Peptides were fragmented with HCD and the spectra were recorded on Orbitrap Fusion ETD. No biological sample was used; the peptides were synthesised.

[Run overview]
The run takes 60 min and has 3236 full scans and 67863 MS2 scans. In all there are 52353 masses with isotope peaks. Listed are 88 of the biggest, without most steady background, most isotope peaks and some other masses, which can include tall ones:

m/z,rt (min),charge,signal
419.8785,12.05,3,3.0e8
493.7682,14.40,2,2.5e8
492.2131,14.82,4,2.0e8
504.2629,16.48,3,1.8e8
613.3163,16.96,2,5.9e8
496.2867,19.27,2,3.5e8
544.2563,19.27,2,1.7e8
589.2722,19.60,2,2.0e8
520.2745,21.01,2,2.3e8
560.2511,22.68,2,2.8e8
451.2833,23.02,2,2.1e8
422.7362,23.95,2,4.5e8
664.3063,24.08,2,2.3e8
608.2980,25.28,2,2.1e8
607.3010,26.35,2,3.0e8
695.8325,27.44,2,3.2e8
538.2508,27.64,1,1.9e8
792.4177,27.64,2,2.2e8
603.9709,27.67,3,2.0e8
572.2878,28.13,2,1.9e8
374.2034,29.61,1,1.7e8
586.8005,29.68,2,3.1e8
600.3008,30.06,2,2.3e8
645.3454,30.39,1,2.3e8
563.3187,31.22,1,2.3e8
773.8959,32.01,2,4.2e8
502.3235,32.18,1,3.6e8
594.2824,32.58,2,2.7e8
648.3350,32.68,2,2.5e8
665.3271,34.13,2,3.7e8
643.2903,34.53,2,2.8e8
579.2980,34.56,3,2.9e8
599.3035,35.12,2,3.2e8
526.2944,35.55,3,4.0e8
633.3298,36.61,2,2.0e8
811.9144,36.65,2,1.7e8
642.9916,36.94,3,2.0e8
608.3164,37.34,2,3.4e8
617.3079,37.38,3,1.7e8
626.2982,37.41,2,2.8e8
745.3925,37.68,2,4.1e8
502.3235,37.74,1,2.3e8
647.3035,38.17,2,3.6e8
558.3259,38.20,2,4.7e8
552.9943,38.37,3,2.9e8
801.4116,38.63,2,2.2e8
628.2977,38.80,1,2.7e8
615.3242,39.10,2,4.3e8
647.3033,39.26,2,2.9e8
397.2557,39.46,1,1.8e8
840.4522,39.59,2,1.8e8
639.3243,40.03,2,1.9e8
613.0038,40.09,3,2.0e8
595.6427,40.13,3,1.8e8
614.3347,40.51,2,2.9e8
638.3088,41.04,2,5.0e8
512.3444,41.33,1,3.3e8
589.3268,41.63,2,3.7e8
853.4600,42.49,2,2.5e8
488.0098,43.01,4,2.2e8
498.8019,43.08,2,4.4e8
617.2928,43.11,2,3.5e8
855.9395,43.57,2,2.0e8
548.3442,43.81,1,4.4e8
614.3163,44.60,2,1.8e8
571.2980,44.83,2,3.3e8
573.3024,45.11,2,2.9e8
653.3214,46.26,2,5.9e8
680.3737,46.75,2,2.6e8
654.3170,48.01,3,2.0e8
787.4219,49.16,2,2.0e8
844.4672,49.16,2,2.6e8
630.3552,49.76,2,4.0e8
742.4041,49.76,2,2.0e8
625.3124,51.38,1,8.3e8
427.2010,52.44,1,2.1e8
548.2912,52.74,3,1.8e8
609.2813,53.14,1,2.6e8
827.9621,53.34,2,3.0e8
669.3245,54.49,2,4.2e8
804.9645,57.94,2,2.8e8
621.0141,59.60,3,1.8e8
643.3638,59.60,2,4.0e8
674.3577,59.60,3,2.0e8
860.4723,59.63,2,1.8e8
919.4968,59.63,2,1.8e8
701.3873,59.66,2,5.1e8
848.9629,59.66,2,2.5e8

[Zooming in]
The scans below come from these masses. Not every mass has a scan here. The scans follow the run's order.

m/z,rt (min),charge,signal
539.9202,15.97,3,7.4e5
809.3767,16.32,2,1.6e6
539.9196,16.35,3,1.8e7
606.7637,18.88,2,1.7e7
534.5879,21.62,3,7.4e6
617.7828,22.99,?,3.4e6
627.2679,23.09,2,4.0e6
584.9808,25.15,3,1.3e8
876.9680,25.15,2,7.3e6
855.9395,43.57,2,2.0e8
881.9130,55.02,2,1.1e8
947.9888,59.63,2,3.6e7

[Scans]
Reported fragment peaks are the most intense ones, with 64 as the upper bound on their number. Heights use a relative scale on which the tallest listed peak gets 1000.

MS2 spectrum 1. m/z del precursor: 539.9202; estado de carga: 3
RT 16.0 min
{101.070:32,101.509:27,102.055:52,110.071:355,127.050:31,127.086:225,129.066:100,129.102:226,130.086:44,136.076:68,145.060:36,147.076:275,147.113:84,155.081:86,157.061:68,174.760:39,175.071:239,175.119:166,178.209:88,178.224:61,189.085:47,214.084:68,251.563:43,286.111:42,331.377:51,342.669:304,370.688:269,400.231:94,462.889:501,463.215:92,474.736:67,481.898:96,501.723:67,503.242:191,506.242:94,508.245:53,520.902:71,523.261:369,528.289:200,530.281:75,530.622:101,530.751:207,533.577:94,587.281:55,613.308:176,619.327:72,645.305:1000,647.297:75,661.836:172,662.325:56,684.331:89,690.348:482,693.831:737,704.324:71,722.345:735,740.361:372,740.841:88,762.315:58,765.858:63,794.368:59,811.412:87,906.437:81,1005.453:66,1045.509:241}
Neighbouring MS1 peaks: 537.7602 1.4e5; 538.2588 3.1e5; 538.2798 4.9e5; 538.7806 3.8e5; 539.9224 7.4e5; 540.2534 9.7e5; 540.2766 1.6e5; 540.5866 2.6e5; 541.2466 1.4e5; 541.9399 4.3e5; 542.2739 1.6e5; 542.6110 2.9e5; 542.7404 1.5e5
Peak identities:
ion	m/z
y1	175.119
y4	400.231
y5	528.289
y7	740.361
y7^2	370.688
y8	811.412
y9^2	474.736
y10	1045.509
y10^2	523.261
y12^2	645.305
y13^2	693.831
y13^3	462.889
y14^3	481.898
y15^2	765.858
b2	175.071
y12-64^2	613.308
y13-64^2	661.836
b2-18	157.061
b3-18	214.084
a2	147.076
SG-18 internal	127.050
GP-28 internal	127.086
GA internal	129.066
SG internal	145.060
GP internal	155.081
PPM(+15.99)PHA internal	647.297
immonium Q	101.070
immonium H	110.071
y13^3 13C	463.215
Top candidate: SSGPPM(+15.99)PHAPDQPGAR - 99%

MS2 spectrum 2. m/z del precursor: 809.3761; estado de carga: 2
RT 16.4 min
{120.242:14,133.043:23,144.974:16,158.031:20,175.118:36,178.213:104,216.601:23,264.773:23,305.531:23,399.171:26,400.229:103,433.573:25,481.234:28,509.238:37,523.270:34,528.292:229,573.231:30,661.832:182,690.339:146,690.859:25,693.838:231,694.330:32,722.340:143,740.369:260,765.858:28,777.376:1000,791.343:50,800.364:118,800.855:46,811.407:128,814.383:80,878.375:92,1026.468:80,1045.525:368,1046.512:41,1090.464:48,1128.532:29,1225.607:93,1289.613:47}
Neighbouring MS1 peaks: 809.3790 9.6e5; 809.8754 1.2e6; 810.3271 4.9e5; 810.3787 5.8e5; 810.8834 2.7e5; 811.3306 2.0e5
The same neutral mass as scan 1, in a different charge state and at about the same time. Recurring here: scan 1's y4, y5, y7, y8, y10, y10^2, y13^2 and y15^2.
Peak identities:
ion	m/z
y1	175.118
y4	400.229
y5	528.292
y7	740.369
y8	811.407
y10	1045.525
y10^2	523.270
y12	1289.613
y13^2	693.838
y15^2	765.858
b6	573.231
b9	878.375
b11	1090.464
b15^2	722.340
y12-64	1225.607
y13-64^2	661.832
b6-64	509.238
b9-64	814.383
b11-64	1026.468
prec-64^2	777.376
prec-18^2	800.364
prec-17^2	800.855
GPPM(+15.99) internal	399.171
y13^2 13C	694.330
y10 13C	1046.512
Top candidate: SSGPPM(+15.99)PHAPDQPGAR - 99%

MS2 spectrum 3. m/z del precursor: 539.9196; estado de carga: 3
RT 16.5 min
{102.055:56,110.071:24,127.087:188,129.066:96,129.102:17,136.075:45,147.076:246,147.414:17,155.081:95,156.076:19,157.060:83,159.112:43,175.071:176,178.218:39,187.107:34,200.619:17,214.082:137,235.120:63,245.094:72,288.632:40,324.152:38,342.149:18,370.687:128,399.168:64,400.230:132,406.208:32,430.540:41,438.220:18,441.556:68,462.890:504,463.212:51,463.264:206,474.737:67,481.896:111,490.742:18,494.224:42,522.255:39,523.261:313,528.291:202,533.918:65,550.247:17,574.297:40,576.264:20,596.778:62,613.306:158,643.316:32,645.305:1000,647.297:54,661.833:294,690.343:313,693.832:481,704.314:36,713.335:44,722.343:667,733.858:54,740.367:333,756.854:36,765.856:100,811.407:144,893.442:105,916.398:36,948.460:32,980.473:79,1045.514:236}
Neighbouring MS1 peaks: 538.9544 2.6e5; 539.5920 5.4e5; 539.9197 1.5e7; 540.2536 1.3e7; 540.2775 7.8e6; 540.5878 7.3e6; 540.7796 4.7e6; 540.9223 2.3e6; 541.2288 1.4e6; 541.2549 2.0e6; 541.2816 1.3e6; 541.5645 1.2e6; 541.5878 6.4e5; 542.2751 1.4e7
Same neutral mass as scan 2, in a different charge state and at about the same time. Recurring here: scan 2's y4, y5, y7, y8, y10, y10^2, y13^2 and y15^2.
Peak identities:
ion	m/z
y4	400.230
y4^2	200.619
y5	528.291
y6	643.316
y7	740.367
y7^2	370.687
y8	811.407
y8^2	406.208
y9	948.460
y9^2	474.737
y10	1045.514
y10^2	523.261
y11^2	596.778
y12^2	645.305
y13^2	693.832
y13^3	462.890
y14^3	481.896
y15^2	765.856
b2	175.071
y12-64^2	613.306
y13-64^2	661.833
y15-64^2	733.858
y15-18^2	756.854
b2-18	157.060
b3-18	214.082
a2	147.076
prec-18^3	533.918
GP-28 internal	127.087
GA internal	129.066
GP internal	155.081
PH internal	235.120
PM(+15.99) internal	245.094
PPM(+15.99) internal	342.149
GPPM(+15.99) internal	399.168
PM(+15.99)PHA internal	550.247
PPM(+15.99)PH internal	576.264
PPM(+15.99)PHA internal	647.297
immonium H	110.071
Top candidate: SSGPPM(+15.99)PHAPDQPGAR - 99%

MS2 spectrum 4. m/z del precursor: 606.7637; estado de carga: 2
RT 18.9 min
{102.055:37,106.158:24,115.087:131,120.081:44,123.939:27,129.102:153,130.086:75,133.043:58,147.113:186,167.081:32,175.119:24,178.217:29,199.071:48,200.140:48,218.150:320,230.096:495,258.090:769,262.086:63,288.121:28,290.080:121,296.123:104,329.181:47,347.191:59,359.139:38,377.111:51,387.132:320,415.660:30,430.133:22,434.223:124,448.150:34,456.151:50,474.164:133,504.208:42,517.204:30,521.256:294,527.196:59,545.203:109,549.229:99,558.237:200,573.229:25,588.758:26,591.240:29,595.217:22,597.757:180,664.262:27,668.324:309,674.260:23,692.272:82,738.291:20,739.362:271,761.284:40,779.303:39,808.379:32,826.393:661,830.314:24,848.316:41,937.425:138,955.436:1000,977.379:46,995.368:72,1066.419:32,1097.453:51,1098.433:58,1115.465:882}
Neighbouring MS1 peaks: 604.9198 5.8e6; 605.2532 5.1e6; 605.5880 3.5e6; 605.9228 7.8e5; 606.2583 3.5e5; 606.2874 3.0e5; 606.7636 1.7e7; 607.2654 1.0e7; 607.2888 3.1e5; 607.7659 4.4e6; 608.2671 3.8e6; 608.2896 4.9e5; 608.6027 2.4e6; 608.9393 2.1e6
Peak identities:
ion	m/z
y1	147.113
y2	218.150
y3	347.191
y4	434.223
y5	521.256
y6	668.324
y7	739.362
y8	826.393
y9	955.436
y10	1115.465
y10^2	558.237
b2	258.090
b3	387.132
b4	474.164
b5	545.203
b6	692.272
b7	779.303
b9	995.368
b10	1066.419
y1-18	129.102
y1-17	130.086
y2-18	200.140
y3-18	329.181
y8-18	808.379
y9-18	937.425
y10-18	1097.453
y10-17	1098.433
y10-18^2	549.229
b4-18	456.151
b5-18	527.196
b6-18	674.260
b7-18	761.284
b8-18	848.316
a2	230.096
a3	359.139
a5	517.204
prec-18^2	597.757
C(+57.02)E-28 internal	262.086
ESA internal	288.121
C(+57.02)E internal	290.080
C(+57.02)ES internal	377.111
C(+57.02)ESA internal	448.150
immonium E	102.055
immonium F	120.081
immonium C(cam)	133.043
Top candidate: PC(+57.02)ESAFSSEAK - 99%

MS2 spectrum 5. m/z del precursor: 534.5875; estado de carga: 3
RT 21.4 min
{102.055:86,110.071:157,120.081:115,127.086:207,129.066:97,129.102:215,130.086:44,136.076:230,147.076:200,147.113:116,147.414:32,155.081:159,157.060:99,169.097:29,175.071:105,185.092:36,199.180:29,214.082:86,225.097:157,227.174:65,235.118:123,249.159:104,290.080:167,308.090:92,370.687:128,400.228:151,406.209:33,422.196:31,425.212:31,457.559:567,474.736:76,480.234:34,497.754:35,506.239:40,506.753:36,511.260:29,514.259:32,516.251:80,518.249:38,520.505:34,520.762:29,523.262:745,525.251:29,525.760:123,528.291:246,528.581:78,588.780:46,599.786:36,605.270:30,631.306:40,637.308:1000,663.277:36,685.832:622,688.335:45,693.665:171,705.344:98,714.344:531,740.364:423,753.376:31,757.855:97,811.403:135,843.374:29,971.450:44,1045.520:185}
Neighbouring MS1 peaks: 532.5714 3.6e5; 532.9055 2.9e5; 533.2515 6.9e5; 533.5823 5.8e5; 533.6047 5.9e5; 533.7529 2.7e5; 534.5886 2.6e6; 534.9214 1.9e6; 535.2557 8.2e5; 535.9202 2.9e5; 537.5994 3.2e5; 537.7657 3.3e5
Compared with scan 3, this peptide measures about 16.00 Da lighter. The peaks in common include that scan's y5, y7, y7^2, y8, y8^2, y9^2, y10 and y10^2. Moved by the same mass, divided by the ion's charge: scan 3's y11^2 to 588.780, y12^2 to 637.308, y13^2 to 685.832, y13^3 to 457.559, y15^2 to 757.855.
Peak identities:
ion	m/z
y4	400.228
y5	528.291
y7	740.364
y7^2	370.687
y8	811.403
y8^2	406.209
y9^2	474.736
y10	1045.520
y10^2	523.262
y11^2	588.780
y12^2	637.308
y13^2	685.832
y13^3	457.559
y15^2	757.855
b2	175.071
b10^2	480.234
y5-17	511.260
y10-18^2	514.259
b2-18	157.060
b3-18	214.082
a2	147.076
prec-18^3	528.581
GP-28 internal	127.086
GA internal	129.066
GP internal	155.081
AP internal	169.097
PH internal	235.118
PPMPHA internal	631.306
immonium H	110.071
Top candidate: SSGPPMPHAPDQPGAR - 99%

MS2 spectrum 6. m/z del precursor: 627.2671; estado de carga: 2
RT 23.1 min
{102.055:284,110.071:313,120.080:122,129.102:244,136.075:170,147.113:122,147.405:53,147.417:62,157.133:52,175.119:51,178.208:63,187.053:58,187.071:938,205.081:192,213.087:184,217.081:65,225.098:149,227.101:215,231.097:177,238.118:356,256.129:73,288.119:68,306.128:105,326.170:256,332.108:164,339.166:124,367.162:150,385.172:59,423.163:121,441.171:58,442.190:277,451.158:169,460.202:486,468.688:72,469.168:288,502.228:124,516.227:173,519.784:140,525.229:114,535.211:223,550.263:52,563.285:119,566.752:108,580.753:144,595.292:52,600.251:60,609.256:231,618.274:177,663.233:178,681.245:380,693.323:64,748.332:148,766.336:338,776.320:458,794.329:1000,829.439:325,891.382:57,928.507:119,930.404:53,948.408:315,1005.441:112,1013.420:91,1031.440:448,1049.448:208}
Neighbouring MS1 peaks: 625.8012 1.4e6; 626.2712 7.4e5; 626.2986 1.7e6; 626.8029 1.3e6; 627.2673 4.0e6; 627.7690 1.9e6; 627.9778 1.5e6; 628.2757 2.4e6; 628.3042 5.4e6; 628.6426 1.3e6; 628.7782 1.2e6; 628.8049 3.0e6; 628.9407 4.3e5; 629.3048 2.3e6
Peak identities:
ion	m/z
y2	205.081
y3	306.128
y5	460.202
b3	332.108
b4	469.168
b6	681.245
b7	794.329
b8	891.382
b9	948.408
b10	1049.448
b10^2	525.229
y2-18	187.071
y3-18	288.119
y5-18	442.190
b4-18	451.158
b6-18	663.233
b7-18	776.320
b10-18	1031.440
b10-18^2	516.227
a1	102.055
a2	217.081
a4	441.171
a7	766.336
PD internal	213.087
SH internal	225.098
TE internal	231.097
PGT-18 internal	238.118
PGT internal	256.129
PDL internal	326.170
PGTE internal	385.172
immonium H	110.071
Top candidate: EDSHPDLPGTEG - 99%

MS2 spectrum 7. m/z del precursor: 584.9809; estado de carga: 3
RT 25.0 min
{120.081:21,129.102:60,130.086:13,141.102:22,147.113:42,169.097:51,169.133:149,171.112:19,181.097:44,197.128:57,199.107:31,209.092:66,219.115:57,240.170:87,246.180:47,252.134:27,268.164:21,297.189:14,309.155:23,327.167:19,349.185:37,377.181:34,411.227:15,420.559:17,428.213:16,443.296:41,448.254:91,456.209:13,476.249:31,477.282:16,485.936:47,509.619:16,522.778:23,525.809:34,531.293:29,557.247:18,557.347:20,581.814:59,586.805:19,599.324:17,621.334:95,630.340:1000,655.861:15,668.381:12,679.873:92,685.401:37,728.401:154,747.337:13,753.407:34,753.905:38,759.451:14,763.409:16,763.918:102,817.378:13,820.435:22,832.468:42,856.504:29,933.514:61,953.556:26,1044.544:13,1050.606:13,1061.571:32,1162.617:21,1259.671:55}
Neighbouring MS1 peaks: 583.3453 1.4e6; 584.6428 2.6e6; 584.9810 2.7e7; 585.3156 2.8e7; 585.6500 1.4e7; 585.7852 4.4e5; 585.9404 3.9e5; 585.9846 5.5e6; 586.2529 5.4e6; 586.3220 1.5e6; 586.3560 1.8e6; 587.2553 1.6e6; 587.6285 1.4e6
Peak identities:
ion	m/z
y1	147.113
y4	443.296
y6	685.401
y7	832.468
y8	933.514
y9	1061.571
y9^2	531.293
y10	1162.617
y10^2	581.814
y11	1259.671
y11^2	630.340
y12^2	679.873
y13^2	728.401
y13^3	485.936
y14^2	763.918
y14^3	509.619
y1-18	129.102
y1-17	130.086
y9-17	1044.544
y9-17^2	522.778
y11-18^2	621.334
b2-18	209.092
b4-18	377.181
b5-18	476.249
a2	199.107
PA-28 internal	141.102
PA internal	169.097
PV-28 internal	169.133
PV internal	197.128
APV internal	268.164
PAK internal	297.189
PTQ-18 internal	309.155
PTQ internal	327.167
PTQT internal	428.213
immonium F	120.081
Top candidate: EPAPVPTQTFQNPAKK - 99%

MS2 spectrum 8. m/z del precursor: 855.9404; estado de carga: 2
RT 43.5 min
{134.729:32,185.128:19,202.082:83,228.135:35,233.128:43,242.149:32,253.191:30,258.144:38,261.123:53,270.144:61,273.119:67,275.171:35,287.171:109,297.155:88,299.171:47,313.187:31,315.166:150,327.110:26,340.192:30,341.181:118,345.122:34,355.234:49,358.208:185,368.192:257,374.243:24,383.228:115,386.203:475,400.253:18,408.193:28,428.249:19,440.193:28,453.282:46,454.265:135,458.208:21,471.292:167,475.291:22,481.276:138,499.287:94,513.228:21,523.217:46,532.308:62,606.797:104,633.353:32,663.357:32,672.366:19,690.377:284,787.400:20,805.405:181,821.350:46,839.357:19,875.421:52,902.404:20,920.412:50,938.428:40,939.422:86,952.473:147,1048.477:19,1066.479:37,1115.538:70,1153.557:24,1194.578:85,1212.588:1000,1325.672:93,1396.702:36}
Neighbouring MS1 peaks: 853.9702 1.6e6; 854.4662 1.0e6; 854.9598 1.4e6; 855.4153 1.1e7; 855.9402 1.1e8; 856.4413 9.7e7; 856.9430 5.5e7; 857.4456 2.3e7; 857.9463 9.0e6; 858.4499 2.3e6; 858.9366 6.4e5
Peak identities:
ion	m/z
y2	275.171
y3	374.243
y4	475.291
y5	532.308
y6	633.353
y7	690.377
y8	805.405
y9	952.473
y10	1115.538
y11	1212.588
y11^2	606.797
y12	1325.672
y13	1396.702
b3	202.082
b4	315.166
b5	386.203
b6	499.287
y2-17	258.144
y7-18	672.366
y8-18	787.400
y11-18	1194.578
b4-18	297.155
b5-18	368.192
b6-18	481.276
a4	287.171
a5	358.208
a6	471.292
LA internal	185.128
VQ internal	228.135
PY-28 internal	233.128
GLA internal	242.149
PY internal	261.123
GGLA internal	299.171
GLAL internal	355.234
PYF internal	408.193
PYFN(+0.98) internal	523.217
Top candidate: SGGLALPYFN(+0.98)GTGTVQK - 99%

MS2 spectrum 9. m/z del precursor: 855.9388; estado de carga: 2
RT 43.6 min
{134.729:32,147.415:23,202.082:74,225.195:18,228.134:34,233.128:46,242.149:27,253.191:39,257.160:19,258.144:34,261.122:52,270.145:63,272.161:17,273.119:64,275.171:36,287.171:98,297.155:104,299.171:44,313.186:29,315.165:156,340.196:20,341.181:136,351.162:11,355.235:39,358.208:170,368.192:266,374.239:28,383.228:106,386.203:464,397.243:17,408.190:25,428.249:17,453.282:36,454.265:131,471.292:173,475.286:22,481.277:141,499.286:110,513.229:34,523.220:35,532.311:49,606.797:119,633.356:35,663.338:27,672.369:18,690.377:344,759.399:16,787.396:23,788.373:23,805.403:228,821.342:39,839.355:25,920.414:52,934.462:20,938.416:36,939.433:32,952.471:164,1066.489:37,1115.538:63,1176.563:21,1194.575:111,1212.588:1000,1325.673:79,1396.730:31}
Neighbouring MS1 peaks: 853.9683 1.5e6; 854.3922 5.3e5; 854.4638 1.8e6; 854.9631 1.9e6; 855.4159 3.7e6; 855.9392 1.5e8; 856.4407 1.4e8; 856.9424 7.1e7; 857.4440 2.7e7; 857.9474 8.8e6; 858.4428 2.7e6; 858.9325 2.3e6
The same precursor as scan 8 and at about the same time. Recurring here: that scan's y6, y7, y8, y9, y10, y11, y11^2 and y12.
Peak identities:
ion	m/z
y2	275.171
y3	374.239
y4	475.286
y5	532.311
y6	633.356
y7	690.377
y8	805.403
y9	952.471
y10	1115.538
y11	1212.588
y11^2	606.797
y12	1325.673
y12^2	663.338
b3	202.082
b4	315.165
b5	386.203
b6	499.286
b8	759.399
y2-18	257.160
y2-17	258.144
y7-18	672.369
y8-18	787.396
y8-17	788.373
y9-18	934.462
y11-18	1194.575
b4-18	297.155
b5-18	368.192
b6-18	481.277
a4	287.171
a5	358.208
a6	471.292
VQ internal	228.134
PY-28 internal	233.128
GLA internal	242.149
PY internal	261.122
GGLA internal	299.171
GLAL internal	355.235
PYF internal	408.190
PYFN(+0.98) internal	523.220
Top candidate: SGGLALPYFN(+0.98)GTGTVQK - 99%

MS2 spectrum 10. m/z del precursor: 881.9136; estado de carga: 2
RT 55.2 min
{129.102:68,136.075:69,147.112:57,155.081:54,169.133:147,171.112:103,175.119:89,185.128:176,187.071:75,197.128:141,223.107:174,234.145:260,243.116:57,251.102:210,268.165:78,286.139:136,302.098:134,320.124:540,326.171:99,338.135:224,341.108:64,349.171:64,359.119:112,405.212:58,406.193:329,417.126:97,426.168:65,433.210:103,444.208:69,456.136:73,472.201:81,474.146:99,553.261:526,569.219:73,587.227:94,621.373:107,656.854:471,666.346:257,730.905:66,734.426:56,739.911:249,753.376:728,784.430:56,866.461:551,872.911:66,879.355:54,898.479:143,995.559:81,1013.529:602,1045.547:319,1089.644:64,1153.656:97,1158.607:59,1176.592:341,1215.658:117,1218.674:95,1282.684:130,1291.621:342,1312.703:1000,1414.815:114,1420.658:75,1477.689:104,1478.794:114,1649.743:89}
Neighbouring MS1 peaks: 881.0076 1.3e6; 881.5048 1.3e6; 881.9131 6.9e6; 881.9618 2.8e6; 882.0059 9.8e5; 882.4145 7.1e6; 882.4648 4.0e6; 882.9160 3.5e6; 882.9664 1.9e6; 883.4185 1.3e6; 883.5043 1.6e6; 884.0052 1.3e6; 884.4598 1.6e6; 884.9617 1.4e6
Peak identities:
ion	m/z
y1	147.112
y2	234.145
y3	349.171
y4	406.193
y5	553.261
y6	666.346
y7	753.376
y8	866.461
y9	1013.529
y10	1176.592
y11	1291.621
y12	1420.658
y13	1477.689
y15	1649.743
b2	171.112
b3	286.139
b5	472.201
b6	587.227
y1-18	129.102
b6-18	569.219
b8-18	879.355
a5	444.208
prec-18^2	872.911
GE internal	187.071
DGE internal	302.098
FGD internal	320.124
GDGE internal	359.119
SLFG internal	405.212
DGED internal	417.126
DYF internal	426.168
LFGD internal	433.210
immonium Y	136.075
Top candidate: IGDGEDYFLSLFGDSK - 99%

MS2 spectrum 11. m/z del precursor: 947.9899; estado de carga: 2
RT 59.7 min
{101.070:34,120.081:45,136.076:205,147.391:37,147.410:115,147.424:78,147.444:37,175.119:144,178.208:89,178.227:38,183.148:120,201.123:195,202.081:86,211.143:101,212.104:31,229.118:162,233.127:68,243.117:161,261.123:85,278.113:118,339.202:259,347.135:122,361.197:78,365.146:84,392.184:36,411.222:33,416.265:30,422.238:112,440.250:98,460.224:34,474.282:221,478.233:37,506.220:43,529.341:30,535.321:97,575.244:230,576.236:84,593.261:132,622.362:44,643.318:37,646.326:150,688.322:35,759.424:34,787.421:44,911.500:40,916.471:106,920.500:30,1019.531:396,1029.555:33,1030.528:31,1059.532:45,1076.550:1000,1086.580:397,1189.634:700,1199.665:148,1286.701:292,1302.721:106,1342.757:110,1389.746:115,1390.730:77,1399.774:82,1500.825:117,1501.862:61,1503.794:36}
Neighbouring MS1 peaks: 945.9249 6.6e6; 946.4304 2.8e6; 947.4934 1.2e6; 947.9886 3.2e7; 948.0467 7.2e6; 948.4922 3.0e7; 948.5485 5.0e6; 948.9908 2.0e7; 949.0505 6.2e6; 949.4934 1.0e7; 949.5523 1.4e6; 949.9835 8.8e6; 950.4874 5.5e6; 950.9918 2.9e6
Peak identities:
ion	m/z
y1	175.119
y2	361.197
y3	474.282
y5	646.326
y6	759.424
y8	1019.531
y9	1076.550
y10	1189.634
y11	1302.721
y12	1389.746
y13	1503.794
b2	229.118
b3	392.184
b4	506.220
b5	593.261
y9-17	1059.532
b5-18	575.244
b5-17	576.236
b6-18	688.322
a2	201.123
a4	478.233
NS internal	202.081
PY-28 internal	233.127
PY internal	261.123
YN internal	278.113
YNS-18 internal	347.135
YNS internal	365.146
immonium Y	136.076
y12 13C	1390.730
Top candidate: DIYNSILGPYLGDIWR - 99%

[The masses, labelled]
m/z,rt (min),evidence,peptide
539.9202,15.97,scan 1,SSGPPM(+15.99)PHAPDQPGAR
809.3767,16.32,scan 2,SSGPPM(+15.99)PHAPDQPGAR
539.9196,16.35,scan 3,SSGPPM(+15.99)PHAPDQPGAR
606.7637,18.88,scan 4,PC(+57.02)ESAFSSEAK
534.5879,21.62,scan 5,SSGPPMPHAPDQPGAR
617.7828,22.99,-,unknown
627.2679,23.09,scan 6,EDSHPDLPGTEG
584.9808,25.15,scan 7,EPAPVPTQTFQNPAKK
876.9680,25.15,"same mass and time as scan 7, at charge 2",EPAPVPTQTFQNPAKK
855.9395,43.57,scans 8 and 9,SGGLALPYFN(+0.98)GTGTVQK
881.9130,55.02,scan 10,IGDGEDYFLSLFGDSK
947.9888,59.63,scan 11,DIYNSILGPYLGDIWR